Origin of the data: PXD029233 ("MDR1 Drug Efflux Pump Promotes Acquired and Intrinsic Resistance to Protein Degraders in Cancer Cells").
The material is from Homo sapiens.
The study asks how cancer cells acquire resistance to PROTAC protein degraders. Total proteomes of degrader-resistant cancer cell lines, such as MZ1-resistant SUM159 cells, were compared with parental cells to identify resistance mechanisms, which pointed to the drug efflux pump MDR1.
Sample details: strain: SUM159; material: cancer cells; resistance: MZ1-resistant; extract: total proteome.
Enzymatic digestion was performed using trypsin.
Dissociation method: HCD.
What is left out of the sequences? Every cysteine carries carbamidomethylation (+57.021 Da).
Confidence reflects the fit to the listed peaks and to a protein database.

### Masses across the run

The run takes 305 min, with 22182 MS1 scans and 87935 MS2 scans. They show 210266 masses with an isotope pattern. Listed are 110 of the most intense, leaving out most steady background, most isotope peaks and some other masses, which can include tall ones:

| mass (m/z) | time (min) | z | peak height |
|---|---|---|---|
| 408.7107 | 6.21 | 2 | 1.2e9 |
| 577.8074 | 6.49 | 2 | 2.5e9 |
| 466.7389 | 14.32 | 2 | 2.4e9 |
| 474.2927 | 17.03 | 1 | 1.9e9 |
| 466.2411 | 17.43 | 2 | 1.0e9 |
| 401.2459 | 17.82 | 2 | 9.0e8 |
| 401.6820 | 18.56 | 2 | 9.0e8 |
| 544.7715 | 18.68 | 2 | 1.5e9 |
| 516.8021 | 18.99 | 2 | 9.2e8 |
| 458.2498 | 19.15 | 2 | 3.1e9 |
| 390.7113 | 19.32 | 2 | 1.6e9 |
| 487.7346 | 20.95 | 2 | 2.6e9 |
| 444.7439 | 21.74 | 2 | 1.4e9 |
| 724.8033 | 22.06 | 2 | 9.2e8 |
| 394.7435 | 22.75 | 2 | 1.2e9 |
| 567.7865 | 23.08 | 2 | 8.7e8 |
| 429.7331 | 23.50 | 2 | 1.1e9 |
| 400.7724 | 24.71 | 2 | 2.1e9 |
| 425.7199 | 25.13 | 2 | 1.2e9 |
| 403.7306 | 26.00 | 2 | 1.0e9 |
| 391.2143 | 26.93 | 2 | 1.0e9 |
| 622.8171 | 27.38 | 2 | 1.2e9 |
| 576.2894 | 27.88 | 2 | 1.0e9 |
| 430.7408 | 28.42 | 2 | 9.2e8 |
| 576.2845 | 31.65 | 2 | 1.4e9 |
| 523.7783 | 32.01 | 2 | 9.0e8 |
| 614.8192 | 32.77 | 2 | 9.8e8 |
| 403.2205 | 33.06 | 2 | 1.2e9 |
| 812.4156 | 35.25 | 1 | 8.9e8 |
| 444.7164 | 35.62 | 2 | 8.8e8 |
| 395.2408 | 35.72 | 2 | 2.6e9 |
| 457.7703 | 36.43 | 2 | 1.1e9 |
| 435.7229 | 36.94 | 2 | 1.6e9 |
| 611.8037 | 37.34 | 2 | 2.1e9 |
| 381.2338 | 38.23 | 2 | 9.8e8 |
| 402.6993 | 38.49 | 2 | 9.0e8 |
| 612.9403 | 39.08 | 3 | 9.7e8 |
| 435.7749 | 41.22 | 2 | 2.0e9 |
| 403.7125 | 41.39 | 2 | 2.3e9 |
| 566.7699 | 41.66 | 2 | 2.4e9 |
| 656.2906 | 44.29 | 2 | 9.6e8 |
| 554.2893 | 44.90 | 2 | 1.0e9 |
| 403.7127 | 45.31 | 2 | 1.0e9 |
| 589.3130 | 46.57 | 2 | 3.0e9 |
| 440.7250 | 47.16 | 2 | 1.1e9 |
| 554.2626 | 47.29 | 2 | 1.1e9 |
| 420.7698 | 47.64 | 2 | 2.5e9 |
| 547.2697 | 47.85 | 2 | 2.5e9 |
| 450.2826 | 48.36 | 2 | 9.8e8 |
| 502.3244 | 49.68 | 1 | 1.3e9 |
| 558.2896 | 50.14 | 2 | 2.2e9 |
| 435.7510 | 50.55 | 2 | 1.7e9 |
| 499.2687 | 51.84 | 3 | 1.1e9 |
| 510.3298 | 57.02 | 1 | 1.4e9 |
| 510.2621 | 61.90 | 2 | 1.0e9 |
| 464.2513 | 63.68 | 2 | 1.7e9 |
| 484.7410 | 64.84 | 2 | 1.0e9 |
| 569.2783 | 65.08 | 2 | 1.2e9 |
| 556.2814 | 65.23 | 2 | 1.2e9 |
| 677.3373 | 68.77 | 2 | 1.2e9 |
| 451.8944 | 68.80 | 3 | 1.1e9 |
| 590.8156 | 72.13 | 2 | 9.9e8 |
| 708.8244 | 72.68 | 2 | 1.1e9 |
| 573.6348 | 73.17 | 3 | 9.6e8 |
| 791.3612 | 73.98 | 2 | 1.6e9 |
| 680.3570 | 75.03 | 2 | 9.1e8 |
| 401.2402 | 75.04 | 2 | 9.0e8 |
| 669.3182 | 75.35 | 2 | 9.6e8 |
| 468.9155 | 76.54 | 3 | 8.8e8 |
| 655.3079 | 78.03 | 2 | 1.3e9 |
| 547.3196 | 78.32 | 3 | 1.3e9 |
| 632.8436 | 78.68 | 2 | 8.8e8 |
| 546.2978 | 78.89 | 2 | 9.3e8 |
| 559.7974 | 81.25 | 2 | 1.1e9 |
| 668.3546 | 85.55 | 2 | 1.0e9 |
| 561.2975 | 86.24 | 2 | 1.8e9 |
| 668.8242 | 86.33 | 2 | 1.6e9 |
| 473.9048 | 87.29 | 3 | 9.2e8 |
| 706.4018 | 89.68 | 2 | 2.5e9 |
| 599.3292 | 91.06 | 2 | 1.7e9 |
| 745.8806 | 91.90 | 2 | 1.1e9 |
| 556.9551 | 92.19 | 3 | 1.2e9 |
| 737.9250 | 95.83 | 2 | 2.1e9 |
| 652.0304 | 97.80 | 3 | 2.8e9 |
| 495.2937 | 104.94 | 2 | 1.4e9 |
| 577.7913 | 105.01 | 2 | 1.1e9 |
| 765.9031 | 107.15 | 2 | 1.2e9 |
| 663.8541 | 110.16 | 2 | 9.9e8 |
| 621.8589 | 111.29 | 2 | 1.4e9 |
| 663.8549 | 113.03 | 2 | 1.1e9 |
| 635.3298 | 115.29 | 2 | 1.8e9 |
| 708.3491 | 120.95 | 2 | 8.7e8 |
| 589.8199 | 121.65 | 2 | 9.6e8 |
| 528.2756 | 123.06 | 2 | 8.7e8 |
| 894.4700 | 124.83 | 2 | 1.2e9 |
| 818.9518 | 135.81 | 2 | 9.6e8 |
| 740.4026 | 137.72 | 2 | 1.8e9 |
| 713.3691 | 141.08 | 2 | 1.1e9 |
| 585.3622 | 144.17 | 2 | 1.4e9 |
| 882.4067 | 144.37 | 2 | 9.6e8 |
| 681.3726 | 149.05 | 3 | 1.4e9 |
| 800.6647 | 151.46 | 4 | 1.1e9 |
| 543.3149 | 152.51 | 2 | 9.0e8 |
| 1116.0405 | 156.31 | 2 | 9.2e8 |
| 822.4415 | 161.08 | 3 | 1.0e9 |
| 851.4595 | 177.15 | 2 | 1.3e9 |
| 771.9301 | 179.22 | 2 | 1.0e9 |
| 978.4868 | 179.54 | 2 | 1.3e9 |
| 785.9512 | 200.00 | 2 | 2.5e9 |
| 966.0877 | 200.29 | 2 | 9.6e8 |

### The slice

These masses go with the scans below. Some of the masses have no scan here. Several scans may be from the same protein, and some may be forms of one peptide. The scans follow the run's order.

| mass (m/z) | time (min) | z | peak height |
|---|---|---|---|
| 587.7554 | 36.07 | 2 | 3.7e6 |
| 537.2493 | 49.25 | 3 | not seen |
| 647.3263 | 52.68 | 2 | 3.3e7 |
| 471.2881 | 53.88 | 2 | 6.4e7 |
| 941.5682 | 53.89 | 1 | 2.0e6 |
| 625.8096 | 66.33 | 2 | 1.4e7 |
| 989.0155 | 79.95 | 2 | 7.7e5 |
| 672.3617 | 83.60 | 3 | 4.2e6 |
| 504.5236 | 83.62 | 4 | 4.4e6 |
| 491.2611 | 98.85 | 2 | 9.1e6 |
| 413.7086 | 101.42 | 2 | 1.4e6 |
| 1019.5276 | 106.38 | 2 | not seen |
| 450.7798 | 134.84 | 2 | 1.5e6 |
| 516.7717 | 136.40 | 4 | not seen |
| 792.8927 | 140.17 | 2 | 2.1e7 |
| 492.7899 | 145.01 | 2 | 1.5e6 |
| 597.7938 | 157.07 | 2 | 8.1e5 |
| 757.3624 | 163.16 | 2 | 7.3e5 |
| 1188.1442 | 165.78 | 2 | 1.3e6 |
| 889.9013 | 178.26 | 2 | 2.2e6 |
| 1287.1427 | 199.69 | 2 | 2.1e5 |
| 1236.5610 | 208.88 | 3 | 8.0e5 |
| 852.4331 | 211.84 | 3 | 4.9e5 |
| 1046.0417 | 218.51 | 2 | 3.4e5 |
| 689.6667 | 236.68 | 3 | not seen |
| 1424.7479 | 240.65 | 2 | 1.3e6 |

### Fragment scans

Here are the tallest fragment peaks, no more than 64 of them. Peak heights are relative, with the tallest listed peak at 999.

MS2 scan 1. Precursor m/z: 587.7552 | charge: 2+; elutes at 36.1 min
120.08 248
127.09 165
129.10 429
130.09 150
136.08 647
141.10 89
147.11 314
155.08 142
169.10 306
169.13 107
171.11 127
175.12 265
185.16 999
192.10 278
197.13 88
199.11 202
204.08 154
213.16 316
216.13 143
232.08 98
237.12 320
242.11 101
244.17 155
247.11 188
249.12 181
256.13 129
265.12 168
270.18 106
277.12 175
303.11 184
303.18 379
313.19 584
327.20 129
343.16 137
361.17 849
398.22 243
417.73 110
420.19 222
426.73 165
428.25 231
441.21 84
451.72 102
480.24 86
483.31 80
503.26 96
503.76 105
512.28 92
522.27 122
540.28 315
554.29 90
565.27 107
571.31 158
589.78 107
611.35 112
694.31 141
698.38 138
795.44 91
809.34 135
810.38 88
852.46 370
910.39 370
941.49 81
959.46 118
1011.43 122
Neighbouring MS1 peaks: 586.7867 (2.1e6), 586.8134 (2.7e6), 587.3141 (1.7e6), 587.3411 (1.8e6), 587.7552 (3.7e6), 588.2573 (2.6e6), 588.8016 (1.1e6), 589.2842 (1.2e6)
Possible peptides:
  YTTDEFDQR (prob. 99%)
Assignments:
mz,ion
120.08,imm F
136.08,imm Y
175.12,y1
237.12,a2
247.11,b2-H2O
265.12,b2
303.18,y2
565.27,y4
694.31,y5
809.34,y6
910.39,y7
1011.43,y8

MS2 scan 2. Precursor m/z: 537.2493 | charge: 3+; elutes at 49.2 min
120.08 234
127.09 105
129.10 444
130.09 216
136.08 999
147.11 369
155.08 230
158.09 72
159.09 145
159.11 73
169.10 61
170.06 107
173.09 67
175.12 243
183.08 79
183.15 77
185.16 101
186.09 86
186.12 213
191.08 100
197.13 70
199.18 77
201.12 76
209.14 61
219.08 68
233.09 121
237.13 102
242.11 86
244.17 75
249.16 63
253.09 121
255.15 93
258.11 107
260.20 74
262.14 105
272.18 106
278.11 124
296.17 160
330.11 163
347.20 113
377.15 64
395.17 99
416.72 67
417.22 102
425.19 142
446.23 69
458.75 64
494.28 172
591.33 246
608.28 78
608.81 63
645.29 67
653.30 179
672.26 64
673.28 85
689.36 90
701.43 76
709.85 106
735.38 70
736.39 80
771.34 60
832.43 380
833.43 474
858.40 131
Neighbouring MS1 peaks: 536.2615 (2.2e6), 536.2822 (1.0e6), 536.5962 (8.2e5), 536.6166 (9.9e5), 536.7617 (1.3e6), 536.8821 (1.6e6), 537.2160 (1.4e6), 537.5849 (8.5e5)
Possible peptides:
  EAEDNIREM[Oxidation]LM[Oxidation]AR (prob. 60%)
Assignments:
mz,ion
158.09,y1-NH3
173.09,a2
175.12,y1
183.08,b2-H2O
653.30,y5

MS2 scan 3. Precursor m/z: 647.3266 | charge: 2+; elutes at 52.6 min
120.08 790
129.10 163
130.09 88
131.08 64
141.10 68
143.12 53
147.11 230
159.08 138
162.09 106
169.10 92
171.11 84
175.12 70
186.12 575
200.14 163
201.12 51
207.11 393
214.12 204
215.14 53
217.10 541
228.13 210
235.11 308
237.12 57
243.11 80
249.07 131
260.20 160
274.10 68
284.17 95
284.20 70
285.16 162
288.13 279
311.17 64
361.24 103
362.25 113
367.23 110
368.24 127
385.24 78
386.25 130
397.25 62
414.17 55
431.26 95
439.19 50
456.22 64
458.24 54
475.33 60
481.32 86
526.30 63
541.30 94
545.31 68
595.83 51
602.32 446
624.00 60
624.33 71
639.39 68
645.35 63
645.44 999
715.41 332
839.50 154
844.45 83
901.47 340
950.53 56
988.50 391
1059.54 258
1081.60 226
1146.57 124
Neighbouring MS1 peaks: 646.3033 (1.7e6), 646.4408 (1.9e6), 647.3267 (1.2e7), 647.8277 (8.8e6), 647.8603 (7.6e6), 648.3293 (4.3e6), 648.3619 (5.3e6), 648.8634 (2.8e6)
Possible peptides:
  FSASGELGNGNIK (prob. 99%)
Assignments:
mz,ion
120.08,imm F
129.10,y1-H2O
130.09,y1-NH3
131.08,int(SA-CO)
143.12,int(LG-CO)
147.11,y1
159.08,int(SA)
171.11,int(LG)
200.14,int(NI-CO)
207.11,a2
217.10,b2-H2O
228.13,int(NI)
235.11,b2
260.20,y2
274.10,int(SGE)
285.16,int(LGN)
288.13,b3-H2O
431.26,y4
545.31,y5
602.32,y6
715.41,y7
844.45,y8
901.47,y9
988.50,y10
1059.54,y11
1146.57,y12

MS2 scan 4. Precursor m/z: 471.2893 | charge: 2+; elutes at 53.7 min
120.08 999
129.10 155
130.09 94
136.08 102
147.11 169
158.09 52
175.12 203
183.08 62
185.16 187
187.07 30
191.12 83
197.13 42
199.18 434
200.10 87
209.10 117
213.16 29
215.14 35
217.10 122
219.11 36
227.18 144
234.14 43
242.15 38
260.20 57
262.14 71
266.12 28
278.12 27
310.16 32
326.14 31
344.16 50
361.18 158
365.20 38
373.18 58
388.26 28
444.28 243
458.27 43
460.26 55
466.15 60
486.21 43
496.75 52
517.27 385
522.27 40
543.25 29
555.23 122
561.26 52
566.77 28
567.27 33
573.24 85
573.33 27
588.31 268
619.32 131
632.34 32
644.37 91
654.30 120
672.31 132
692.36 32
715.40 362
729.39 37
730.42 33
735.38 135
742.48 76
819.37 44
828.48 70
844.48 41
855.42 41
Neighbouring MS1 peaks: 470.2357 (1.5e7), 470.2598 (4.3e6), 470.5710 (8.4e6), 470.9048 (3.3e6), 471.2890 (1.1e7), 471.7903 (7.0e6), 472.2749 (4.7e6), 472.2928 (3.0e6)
Possible peptides:
  LLAAEPLSK (prob. 99%)
Assignments:
mz,ion
129.10,y1-H2O
130.09,y1-NH3
147.11,y1
199.18,a2
227.18,b2
234.14,y2
444.28,y4
573.33,y5
715.40,y7
828.48,y8

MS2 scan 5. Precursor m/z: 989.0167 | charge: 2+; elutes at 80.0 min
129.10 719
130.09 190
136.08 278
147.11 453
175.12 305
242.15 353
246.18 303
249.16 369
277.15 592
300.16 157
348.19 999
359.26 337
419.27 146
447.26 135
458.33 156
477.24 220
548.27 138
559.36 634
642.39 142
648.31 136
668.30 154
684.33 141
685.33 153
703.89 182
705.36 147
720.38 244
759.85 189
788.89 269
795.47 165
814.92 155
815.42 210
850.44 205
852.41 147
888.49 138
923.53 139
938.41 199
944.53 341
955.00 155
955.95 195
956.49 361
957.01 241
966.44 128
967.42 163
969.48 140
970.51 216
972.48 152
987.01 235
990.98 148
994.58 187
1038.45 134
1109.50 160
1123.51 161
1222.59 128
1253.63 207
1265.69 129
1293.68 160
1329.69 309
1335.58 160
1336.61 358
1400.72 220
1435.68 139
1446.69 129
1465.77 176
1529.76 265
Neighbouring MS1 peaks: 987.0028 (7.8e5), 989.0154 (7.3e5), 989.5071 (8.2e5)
Possible peptides:
  IYAVEASTM[Oxidation]AQHAEVLVK via the M+1 peak (prob. 99%)
Assignments:
mz,ion
129.10,y1-H2O
130.09,y1-NH3
136.08,imm Y
147.11,y1
246.18,y2
249.16,a2
277.15,b2
300.16,int(AVE)
348.19,b3
359.26,y3
419.27,a4
447.26,b4
458.33,y4
759.85,b14++
795.47,y7
814.92,y15++
850.44,y16++
923.53,y8
994.58,y9
1265.69,y12-CH4SO
1329.69,y12
1400.72,y13
1465.77,y14-CH4SO
1529.76,y14

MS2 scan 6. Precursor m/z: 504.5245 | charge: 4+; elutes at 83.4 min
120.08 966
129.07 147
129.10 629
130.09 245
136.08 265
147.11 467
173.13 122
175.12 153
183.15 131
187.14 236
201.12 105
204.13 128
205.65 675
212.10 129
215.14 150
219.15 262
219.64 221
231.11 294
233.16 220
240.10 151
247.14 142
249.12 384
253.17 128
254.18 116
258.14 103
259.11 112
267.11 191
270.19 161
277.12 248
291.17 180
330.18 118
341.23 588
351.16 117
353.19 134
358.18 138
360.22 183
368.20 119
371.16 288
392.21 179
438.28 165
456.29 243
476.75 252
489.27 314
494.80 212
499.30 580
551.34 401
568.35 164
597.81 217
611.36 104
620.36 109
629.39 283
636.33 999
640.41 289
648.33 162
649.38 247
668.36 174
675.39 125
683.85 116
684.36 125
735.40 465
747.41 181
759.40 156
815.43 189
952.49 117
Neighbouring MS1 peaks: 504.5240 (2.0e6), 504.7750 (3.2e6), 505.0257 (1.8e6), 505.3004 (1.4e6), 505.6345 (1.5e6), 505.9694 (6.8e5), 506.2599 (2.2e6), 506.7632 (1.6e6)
Possible peptides:
  LRAPPNATLEHFYLTSGK (prob. 99%)
Assignments:
mz,ion
120.08,imm F
129.10,y1-H2O
130.09,y1-NH3
136.08,imm Y
147.11,y1
204.13,y2
219.64,b4++
253.17,b2-NH3
270.19,b2
291.17,y3
341.23,b3
392.21,y4
438.28,b4
476.75,y8++
597.81,y10++
648.33,y11++
649.38,b6
668.36,y6
683.85,y12++
684.36,y12++ isotope
815.43,y7
952.49,y8

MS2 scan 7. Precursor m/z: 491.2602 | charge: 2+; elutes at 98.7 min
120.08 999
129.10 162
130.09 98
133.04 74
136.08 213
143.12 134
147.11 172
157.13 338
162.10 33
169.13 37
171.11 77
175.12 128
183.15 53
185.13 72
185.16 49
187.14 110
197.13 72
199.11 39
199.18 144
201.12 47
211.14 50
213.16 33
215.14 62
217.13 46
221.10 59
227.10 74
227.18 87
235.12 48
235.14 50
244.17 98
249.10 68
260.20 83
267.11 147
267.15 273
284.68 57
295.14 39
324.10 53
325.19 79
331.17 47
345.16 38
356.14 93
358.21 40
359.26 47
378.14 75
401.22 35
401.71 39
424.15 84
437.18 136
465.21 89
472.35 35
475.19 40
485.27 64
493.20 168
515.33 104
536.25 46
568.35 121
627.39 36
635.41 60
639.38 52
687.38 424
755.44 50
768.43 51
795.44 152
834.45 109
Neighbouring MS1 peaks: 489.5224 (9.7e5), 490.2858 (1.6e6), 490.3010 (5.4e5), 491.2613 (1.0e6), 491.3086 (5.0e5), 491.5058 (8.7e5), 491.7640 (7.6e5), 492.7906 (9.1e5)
Possible peptides:
  FFGDQVLR (prob. 99%)
Assignments:
mz,ion
120.08,imm F
175.12,y1
267.15,a2
295.14,b2
515.33,y4
687.38,y6
834.45,y7

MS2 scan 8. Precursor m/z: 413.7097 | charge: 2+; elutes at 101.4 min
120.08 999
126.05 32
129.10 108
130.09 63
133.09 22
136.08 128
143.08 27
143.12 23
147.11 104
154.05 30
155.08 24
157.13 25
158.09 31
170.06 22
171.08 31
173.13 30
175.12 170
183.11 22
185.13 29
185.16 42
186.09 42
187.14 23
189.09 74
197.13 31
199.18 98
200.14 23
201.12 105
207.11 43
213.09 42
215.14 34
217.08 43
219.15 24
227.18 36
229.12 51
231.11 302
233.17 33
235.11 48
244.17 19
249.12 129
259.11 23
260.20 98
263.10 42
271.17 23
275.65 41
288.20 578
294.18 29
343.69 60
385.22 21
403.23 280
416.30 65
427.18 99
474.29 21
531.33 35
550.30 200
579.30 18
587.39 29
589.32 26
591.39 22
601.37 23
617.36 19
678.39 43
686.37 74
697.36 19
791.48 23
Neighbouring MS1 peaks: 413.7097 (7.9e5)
Possible peptides:
  LSGQFM[Oxidation]K (prob. 35%)
Assignments:
mz,ion
120.08,imm F
129.10,y1-H2O
130.09,y1-NH3
147.11,y1
173.13,a2
183.11,b2-H2O
201.12,b2

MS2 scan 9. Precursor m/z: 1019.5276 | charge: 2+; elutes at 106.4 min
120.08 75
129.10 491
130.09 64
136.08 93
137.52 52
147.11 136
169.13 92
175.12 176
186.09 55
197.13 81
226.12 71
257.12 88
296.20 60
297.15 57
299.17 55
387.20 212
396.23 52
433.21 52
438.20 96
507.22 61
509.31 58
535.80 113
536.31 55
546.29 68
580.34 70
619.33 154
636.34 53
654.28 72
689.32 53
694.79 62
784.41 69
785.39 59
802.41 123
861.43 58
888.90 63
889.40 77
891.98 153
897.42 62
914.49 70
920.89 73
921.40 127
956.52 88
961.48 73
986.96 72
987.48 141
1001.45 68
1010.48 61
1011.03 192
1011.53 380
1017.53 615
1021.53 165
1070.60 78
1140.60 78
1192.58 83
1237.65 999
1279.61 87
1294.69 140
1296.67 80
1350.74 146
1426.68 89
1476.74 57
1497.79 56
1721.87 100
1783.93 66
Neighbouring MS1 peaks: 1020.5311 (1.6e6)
Possible peptides:
  STKPVVFSPTLM[Oxidation]LTDEEK (prob. 90%)
Assignments:
mz,ion
120.08,imm F
129.10,y1-H2O
130.09,y1-NH3
147.11,y1
299.17,b3-H2O
396.23,b4-H2O
861.43,y15++
1192.58,y10
1279.61,y11
1426.68,y12
1721.87,y15

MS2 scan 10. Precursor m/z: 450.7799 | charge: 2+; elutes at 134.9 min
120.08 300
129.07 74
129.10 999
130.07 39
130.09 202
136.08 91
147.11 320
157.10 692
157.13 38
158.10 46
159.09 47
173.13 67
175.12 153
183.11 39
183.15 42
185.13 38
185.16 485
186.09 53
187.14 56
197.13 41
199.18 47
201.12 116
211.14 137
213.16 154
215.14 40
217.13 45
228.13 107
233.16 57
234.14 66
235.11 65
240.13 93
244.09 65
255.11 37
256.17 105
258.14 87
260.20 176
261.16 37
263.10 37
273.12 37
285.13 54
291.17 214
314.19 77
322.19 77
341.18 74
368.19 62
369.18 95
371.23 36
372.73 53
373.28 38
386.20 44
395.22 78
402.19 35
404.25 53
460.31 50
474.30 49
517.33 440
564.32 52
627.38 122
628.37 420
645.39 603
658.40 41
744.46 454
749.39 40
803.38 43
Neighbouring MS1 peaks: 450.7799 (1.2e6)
Possible peptides:
  [Carbamyl]-LVQGSILK (prob. 90%)
Assignments:
mz,ion
129.10,a1
130.09,y1-NH3
147.11,y1
157.10,b1
173.13,int(SI-CO)
183.11,int(SI-H2O)
186.09,int(QG)
201.12,int(SI)
228.13,int(VQ)
240.13,int(GSI-H2O)
255.11,int(QGS-H2O)
256.17,b2
258.14,int(GSI)
260.20,y2
273.12,int(QGS)
314.19,y6-H2O++
371.23,int(GSIL)
372.73,y7++
373.28,y3
386.20,int(QGSI)
460.31,y4
517.33,y5
627.38,y6-H2O
628.37,y6-NH3
645.39,y6
744.46,y7

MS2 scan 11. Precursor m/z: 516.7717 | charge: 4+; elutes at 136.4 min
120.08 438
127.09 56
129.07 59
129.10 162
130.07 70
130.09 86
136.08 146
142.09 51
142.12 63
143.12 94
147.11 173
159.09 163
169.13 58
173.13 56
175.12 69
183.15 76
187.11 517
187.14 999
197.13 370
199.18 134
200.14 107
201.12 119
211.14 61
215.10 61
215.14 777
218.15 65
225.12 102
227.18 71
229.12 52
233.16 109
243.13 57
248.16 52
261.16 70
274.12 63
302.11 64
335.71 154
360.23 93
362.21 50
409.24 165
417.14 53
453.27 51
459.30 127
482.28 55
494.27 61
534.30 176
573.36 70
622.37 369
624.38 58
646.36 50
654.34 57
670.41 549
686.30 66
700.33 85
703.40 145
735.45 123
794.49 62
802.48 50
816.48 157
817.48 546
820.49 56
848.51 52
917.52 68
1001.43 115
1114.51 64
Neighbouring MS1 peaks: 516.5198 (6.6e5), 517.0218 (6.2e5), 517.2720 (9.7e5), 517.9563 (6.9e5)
Possible peptides:
  DVEREGLDWDLIYVGRK via the M+1 peak (prob. 99%)
Assignments:
mz,ion
129.10,y1-H2O
130.09,y1-NH3
136.08,imm Y
147.11,y1
159.09,imm W
187.11,a2
215.10,b2
360.23,y3
417.14,int(DWD)
459.30,y4
482.28,y8++
622.37,y5
686.30,b6
735.45,y6

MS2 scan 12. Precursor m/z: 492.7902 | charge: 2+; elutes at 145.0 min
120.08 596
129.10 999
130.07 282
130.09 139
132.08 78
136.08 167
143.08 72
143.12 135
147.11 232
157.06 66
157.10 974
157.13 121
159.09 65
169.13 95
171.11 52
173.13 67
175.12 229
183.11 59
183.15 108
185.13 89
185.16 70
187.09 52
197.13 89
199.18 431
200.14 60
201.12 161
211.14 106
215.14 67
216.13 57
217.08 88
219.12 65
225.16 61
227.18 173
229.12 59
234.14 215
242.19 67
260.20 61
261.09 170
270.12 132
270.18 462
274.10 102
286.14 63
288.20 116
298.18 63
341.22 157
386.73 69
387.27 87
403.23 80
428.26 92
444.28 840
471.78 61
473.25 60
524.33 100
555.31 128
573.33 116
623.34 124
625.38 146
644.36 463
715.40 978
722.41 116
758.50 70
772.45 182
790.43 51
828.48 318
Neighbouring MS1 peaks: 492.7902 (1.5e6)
Compared with scan 4, the neutral mass is about 43.00 Da heavier. Shared peaks include scan 4's y1, y2, y4, y5, y7 and y8. Moved by the same mass: that scan's b2 to 270.18.
Possible peptides:
  [Carbamyl]-LLAAEPLSK (prob. 90%)
Assignments:
mz,ion
129.10,a1
130.09,y1-NH3
143.08,int(AA)
147.11,y1
157.10,b1
157.13,int(LA-CO)
173.13,int(LS-CO)
183.11,int(LS-H2O)
183.15,int(PL-CO)
185.13,int(LA)
201.12,int(LS)
211.14,int(PL)
216.13,y2-H2O
234.14,y2
242.19,a2
270.18,b2
298.18,int(PLS)
341.22,b3
444.28,y4
555.31,y5-H2O
573.33,y5
644.36,y6
715.40,y7
828.48,y8

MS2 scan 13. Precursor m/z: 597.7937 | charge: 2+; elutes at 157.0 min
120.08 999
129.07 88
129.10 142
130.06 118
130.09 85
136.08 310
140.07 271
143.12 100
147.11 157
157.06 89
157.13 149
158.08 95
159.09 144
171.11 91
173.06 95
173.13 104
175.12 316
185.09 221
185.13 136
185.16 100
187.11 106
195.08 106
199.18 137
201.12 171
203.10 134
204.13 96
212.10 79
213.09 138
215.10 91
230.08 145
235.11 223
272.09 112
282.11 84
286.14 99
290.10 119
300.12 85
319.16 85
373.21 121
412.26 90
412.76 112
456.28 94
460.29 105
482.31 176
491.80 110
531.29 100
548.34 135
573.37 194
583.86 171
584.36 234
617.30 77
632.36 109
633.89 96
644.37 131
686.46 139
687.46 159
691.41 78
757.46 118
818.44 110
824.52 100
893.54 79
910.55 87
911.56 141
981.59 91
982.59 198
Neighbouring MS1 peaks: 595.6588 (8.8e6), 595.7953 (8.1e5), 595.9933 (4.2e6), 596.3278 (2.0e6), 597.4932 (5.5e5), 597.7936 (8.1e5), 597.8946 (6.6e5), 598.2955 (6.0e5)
Possible peptides:
  DGGFWTVIDGK (prob. 99%)
Assignments:
mz,ion
120.08,imm F
129.10,y1-H2O
130.09,y1-NH3
147.11,y1
159.09,imm W
173.06,b2
187.11,y2-NH3
204.13,y2
230.08,b3
286.14,int(IDG)
319.16,y3
632.36,y6
818.44,y7

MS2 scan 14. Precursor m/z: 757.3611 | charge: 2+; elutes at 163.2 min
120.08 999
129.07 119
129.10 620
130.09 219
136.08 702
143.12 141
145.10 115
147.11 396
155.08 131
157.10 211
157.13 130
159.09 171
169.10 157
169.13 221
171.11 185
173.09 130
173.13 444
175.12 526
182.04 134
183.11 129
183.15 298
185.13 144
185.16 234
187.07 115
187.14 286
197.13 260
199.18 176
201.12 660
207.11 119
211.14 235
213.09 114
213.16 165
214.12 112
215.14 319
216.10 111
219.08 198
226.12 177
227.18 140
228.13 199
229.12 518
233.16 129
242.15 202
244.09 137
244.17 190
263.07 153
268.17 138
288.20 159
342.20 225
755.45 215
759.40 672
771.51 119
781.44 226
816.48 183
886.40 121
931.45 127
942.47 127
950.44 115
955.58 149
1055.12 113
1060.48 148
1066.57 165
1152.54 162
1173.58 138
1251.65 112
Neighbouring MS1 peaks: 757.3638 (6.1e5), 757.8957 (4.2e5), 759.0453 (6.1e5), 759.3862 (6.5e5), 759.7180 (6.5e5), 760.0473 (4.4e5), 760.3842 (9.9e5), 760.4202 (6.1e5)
Possible peptides:
  DM[Oxidation]NADAVFAFQLR (prob. 90%)
Assignments:
mz,ion
120.08,imm F
175.12,y1
263.07,b2
288.20,y2
781.44,y6
1066.57,y9
1251.65,y11

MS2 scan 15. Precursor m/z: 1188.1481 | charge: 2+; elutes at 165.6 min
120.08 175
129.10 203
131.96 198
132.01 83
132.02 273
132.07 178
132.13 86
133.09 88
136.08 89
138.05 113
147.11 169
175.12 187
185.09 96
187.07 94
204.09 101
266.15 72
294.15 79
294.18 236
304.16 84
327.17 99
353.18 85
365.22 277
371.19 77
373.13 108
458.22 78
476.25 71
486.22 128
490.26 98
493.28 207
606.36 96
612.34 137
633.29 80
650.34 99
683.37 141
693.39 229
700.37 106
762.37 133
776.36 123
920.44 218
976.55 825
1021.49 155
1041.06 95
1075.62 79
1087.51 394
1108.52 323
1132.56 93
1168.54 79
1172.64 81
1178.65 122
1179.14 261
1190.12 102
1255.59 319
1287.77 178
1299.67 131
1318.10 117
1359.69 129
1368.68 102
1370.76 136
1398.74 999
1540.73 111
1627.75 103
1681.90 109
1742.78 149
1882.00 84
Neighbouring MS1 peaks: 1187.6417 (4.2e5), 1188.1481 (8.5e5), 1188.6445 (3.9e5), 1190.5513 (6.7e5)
Possible peptides:
  SPSSFNRPVDVLVPSVSLQAFK via the M+1 peak (prob. 99%)
Assignments:
mz,ion
120.08,imm F
129.10,y1-H2O
147.11,y1
185.09,b2
294.18,y2
365.22,y3
371.19,int(PSVS)
476.25,y4-NH3
493.28,y4
606.36,y5
650.34,b12++
693.39,y6
776.36,b7
976.55,y9
1041.06,b20++
1075.62,y10
1087.51,b10
1178.65,precursor-H2O++
1179.14,precursor-NH3++
1287.77,y12
1299.67,b12
1398.74,b13
1681.90,b16
1882.00,b18

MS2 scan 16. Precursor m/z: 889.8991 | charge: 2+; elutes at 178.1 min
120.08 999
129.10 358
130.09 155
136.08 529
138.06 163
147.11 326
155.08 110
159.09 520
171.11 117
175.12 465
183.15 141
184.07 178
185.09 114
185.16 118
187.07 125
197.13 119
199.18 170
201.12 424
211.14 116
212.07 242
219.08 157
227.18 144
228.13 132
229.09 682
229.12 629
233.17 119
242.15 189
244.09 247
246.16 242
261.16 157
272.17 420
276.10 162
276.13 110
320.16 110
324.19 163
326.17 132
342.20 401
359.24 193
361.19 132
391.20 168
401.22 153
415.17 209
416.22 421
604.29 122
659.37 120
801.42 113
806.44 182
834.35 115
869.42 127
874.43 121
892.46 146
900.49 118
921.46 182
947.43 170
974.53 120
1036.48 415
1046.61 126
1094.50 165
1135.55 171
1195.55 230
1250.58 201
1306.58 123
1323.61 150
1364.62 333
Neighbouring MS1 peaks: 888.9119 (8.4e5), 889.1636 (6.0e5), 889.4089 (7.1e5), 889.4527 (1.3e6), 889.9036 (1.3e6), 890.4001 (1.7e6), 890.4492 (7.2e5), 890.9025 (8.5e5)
Possible peptides:
  NNWNDVDDFNWLAR (prob. 99%)
Assignments:
mz,ion
120.08,imm F
159.09,imm W
175.12,y1
212.07,b2-NH3
229.09,b2
246.16,y2
359.24,y3
415.17,b3
659.37,y5
806.44,y6
921.46,y7
1036.48,y8
1135.55,y9
1250.58,y10
1364.62,y11

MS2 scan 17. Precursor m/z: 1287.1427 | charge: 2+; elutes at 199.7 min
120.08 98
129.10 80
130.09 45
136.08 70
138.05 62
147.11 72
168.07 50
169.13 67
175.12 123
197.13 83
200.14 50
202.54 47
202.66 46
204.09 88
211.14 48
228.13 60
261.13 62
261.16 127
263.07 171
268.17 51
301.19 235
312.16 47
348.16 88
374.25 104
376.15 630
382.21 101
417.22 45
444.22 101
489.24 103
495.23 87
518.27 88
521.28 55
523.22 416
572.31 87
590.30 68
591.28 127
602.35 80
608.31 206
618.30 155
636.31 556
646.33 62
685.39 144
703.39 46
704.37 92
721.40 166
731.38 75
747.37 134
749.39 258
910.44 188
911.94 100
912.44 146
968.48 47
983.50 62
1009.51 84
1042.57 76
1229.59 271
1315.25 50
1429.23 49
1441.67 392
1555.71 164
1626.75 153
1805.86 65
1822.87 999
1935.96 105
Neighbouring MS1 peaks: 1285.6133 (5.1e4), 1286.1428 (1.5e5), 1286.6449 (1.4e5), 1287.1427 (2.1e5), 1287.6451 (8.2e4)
Possible peptides:
  M[Oxidation]DIFLLPVANPDGYVYTQTQNR via the M+2 peak (prob. 99%)
Assignments:
mz,ion
120.08,imm F
136.08,imm Y
169.13,int(PV-CO)
175.12,y1
197.13,int(PV)
211.14,int(LP)
261.16,int(IF)
263.07,b2
268.17,int(PVA)
312.16,b3-CH4SO
348.16,a3
374.25,int(IFL)
376.15,b3
382.21,int(PVAN)
417.22,y3
495.23,a4
518.27,y4
523.22,b4
572.31,b5-CH4SO
608.31,a5
618.30,b5-H2O
636.31,b5
646.33,y5
685.39,b6-CH4SO
731.38,b6-H2O
747.37,y6
749.39,b6
910.44,y7
911.94,y16++
912.44,y16++ isotope
968.48,y17++
1009.51,y8
1229.59,y10
1441.67,y12
1555.71,y13
1626.75,y14
1822.87,y16
1935.96,y17

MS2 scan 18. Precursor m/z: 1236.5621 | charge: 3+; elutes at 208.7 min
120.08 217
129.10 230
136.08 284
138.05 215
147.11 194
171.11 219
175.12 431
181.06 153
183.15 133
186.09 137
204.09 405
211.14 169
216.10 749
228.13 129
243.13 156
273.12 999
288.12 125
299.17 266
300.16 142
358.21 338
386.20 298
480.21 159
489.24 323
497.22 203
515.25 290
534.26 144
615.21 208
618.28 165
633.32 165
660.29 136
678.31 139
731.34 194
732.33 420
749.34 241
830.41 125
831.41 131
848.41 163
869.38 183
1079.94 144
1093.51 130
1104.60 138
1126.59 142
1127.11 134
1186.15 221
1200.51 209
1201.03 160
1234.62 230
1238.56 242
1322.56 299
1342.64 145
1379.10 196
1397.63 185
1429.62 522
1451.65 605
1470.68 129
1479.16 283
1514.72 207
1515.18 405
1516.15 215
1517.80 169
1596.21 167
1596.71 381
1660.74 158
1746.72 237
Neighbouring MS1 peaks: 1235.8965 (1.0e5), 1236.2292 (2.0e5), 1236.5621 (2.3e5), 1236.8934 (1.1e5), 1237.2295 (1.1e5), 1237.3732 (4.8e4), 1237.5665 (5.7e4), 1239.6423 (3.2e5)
Possible peptides:
  SQGLEYAVTIEDLQALLDNEDDEM[Oxidation]QHNEGQER via the M+2 peak (prob. 99%)
Assignments:
mz,ion
136.08,imm Y
171.11,int(GL)
175.12,y1
216.10,b2
243.13,int(LE)
273.12,b3
299.17,int(QGL)
300.16,int(GLE)
358.21,a4
386.20,b4
489.24,y4
515.25,b5
618.28,y5
660.29,b6-H2O
678.31,b6
731.34,b7-H2O
732.33,y6
749.34,b7
830.41,b8-H2O
831.41,b8-H2O isotope
848.41,b8
869.38,y7
1079.94,y18++
1200.51,y20++
1322.56,y22++
1379.10,y23++
1397.63,y24-CH4SO++
1429.62,y24++
1479.16,y25++
1596.21,y27++
1596.71,y27++ isotope
1660.74,y28++

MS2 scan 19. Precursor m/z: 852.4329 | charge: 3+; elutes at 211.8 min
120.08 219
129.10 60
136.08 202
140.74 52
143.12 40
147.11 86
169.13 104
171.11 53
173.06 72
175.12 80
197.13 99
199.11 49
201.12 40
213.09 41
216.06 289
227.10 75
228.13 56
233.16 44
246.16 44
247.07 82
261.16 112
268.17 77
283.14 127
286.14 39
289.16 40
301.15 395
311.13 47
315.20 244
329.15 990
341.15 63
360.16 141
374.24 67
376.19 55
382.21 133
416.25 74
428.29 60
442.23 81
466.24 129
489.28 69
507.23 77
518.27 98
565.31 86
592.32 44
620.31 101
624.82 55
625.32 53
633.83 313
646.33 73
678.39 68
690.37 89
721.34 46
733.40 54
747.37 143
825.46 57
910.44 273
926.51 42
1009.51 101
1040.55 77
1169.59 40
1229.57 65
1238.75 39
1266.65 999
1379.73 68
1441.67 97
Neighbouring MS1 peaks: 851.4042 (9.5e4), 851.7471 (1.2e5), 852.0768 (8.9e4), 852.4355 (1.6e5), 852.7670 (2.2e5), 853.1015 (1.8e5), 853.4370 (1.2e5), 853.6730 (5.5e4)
Possible peptides:
  MDIFLLPVANPDGYVYTQTQNR (prob. 90%)
Assignments:
mz,ion
120.08,imm F
136.08,imm Y
175.12,y1
247.07,b2
268.17,int(PVA)
283.14,int(ANP)
289.16,y2
360.16,b3
374.24,int(IFL)
376.19,int(DIF)
382.21,int(PVAN)
507.23,b4
518.27,y4
592.32,a5
620.31,b5
646.33,y5
721.34,y12++
733.40,b6
747.37,y6
910.44,y7
1009.51,y8
1441.67,y12

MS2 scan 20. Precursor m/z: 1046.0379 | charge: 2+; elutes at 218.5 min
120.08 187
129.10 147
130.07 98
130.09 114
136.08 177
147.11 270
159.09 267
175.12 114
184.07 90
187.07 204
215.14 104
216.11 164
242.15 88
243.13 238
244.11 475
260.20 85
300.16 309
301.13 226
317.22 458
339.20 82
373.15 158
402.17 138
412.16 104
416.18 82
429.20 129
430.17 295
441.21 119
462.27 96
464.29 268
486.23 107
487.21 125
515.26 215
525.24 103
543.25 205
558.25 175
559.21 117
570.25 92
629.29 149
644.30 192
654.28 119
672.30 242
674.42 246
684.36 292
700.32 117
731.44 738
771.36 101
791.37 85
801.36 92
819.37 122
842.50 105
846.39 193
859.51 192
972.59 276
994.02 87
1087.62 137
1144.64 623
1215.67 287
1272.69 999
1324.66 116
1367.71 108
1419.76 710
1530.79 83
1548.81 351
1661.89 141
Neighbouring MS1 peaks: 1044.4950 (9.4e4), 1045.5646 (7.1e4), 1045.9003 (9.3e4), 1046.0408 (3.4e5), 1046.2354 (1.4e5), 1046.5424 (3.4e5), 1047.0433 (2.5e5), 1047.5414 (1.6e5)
Possible peptides:
  GWGELEFGAGDLQGPLFGLK (prob. 99%)
Assignments:
mz,ion
120.08,imm F
129.10,y1-H2O
130.09,y1-NH3
147.11,y1
159.09,imm W
187.07,int(GE)
215.14,int(EL-CO)
216.11,a2
242.15,int(LQ)
243.13,int(EL)
244.11,b2
260.20,y2
300.16,int(GEL)
301.13,b3
317.22,y3
373.15,int(WGE)
402.17,a4
412.16,b4-H2O
429.20,int(GELE)
430.17,b4
464.29,y4
515.26,a5
543.25,b5
644.30,a6
654.28,b6-H2O
672.30,b6
674.42,y6
731.44,y7
791.37,a7
801.36,b7-H2O
819.37,b7
859.51,y8
972.59,y9
1087.62,y10
1144.64,y11
1215.67,y12
1272.69,y13
1419.76,y14
1530.79,y15-H2O
1548.81,y15
1661.89,y16

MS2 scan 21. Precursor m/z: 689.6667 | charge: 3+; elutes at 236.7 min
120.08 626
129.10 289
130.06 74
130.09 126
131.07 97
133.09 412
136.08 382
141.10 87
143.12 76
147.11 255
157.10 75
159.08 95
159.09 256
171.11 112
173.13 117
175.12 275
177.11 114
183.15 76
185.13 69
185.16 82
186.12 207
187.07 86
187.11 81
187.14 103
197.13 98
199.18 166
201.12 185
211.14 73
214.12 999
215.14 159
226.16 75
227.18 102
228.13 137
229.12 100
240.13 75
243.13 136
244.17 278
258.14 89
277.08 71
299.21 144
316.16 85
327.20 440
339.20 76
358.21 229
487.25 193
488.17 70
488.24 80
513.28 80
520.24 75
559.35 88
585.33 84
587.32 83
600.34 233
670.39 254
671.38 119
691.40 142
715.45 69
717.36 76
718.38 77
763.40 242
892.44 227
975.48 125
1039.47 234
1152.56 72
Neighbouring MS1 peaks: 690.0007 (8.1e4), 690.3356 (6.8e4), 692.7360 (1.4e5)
Possible peptides:
  [Carbamyl]-GIIWGEDTLM[Oxidation]EYLENPK (prob. 85%)
Assignments:
mz,ion
129.10,y1-H2O
130.09,y1-NH3
136.08,imm Y
147.11,y1
159.08,int(GE-CO)
159.09,imm W
186.12,a2
187.07,int(GE)
187.14,int(TL-CO)
197.13,int(TL-H2O)
199.18,int(II-CO)
214.12,b2
215.14,int(TL)
226.16,y2-H2O
227.18,int(II)
243.13,int(LE)
244.17,y2
277.08,int(M[Oxidation]E)
299.21,a3
327.20,b3
358.21,y3
487.25,y4
488.17,int(WGED)
488.24,y8-CH4SO++
513.28,b4
520.24,y8++
600.34,y5
763.40,y6
892.44,y7
975.48,y8-CH4SO
1039.47,y8
1152.56,y9

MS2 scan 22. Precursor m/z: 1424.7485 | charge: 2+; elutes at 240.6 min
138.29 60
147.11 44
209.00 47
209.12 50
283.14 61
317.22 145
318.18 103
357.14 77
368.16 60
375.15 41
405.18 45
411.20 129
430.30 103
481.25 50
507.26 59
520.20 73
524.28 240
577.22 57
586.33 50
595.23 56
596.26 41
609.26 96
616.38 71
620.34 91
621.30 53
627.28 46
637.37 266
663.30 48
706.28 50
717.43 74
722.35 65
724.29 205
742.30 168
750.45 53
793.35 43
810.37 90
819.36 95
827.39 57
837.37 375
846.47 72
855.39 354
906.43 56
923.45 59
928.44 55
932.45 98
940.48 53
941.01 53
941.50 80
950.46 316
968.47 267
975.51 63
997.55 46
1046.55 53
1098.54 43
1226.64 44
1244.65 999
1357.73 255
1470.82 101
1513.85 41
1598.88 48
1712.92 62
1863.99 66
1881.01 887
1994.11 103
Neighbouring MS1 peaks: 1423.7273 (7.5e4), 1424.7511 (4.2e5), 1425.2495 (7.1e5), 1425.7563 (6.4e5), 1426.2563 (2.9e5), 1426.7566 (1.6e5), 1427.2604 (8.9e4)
Possible peptides:
  DTGTYGFLLPANQIIPTAEETWLGLK (prob. 99%)
Assignments:
mz,ion
147.11,y1
283.14,int(PAN)
317.22,y3
318.18,int(GFL)
357.14,b4-H2O
368.16,int(YGF)
375.15,b4
411.20,int(PANQ)
430.30,y4
481.25,int(YGFL)
520.20,b5-H2O
524.28,int(PANQI)
577.22,b6-H2O
595.23,b6
616.38,y5
637.37,int(PANQII)
717.43,y6
724.29,b7-H2O
742.30,b7
827.39,a8
837.37,b8-H2O
846.47,y7
855.39,b8
940.48,a9
941.01,y17++
941.50,y17++ isotope
950.46,b9-H2O
968.47,b9
975.51,y8
997.55,y18++
1046.55,y9
1226.64,y11-H2O
1244.65,y11
1357.73,y12
1470.82,y13
1598.88,y14
1712.92,y15
1863.99,y17-NH3
1881.01,y17
1994.11,y18

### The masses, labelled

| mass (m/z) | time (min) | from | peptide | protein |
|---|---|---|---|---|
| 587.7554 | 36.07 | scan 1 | YTTDEFDQR | NF1 |
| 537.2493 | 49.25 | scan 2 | EAEDNIREM[Oxidation]LM[Oxidation]AR (uncertain) | PFDN1, if the peptide is right |
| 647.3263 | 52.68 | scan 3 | FSASGELGNGNIK | PCNA |
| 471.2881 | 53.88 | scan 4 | LLAAEPLSK | COLGALT1 |
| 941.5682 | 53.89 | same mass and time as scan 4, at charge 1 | LLAAEPLSK | COLGALT1 |
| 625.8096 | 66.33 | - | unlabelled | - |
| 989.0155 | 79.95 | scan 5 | IYAVEASTM[Oxidation]AQHAEVLVK via the M+1 peak | CARM1 |
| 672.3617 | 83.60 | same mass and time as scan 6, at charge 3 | LRAPPNATLEHFYLTSGK | CERS2 |
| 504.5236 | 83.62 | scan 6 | LRAPPNATLEHFYLTSGK | CERS2 |
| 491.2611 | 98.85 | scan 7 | FFGDQVLR | CPA4 |
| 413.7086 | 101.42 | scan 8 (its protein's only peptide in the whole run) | LSGQFM[Oxidation]K (only a guess) | BRCA2, if the peptide is right (rests on one peptide) |
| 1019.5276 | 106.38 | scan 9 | STKPVVFSPTLM[Oxidation]LTDEEK | USP8 |
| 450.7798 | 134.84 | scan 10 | [Carbamyl]-LVQGSILK | PCNA |
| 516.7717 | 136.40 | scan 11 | DVEREGLDWDLIYVGRK via the M+1 peak | COLGALT1 |
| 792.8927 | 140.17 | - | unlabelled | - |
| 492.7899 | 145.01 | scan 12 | [Carbamyl]-LLAAEPLSK | COLGALT1 |
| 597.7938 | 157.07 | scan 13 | DGGFWTVIDGK | HERC2 |
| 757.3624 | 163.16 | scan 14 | DM[Oxidation]NADAVFAFQLR | PAPSS1 |
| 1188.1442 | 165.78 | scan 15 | SPSSFNRPVDVLVPSVSLQAFK via the M+1 peak | CPA4 |
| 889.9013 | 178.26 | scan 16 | NNWNDVDDFNWLAR | TBCC |
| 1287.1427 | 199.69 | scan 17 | M[Oxidation]DIFLLPVANPDGYVYTQTQNR via the M+2 peak | CPA4 |
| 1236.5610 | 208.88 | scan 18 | SQGLEYAVTIEDLQALLDNEDDEM[Oxidation]QHNEGQER via the M+2 peak | CPA4 |
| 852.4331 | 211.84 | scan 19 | MDIFLLPVANPDGYVYTQTQNR | CPA4 |
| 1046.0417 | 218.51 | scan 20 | GWGELEFGAGDLQGPLFGLK | DNAJC11 |
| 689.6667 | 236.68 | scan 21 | [Carbamyl]-GIIWGEDTLM[Oxidation]EYLENPK | CYCS |
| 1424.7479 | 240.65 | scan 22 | DTGTYGFLLPANQIIPTAEETWLGLK | CPA4 |

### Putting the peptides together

- Scans 3 and 10: 2 peptides of Proliferating cell nuclear antigen (PCNA, P12004). These scans cover residues 6-13 and 169-181 of its 261 residues.
- Scans 4, 11 and 12: 2 peptides of Procollagen galactosyltransferase 1 (COLGALT1, Q8NBJ5). These scans cover residues 454-470 and 509-517 of its 622 residues.
- Scans 7, 15, 17, 18, 19 and 22: 5 peptides of Carboxypeptidase A4 (CPA4, Q9UI42). These scans cover residues 21-28, 56-77, 82-113, 215-236 and 385-410 of its 421 residues.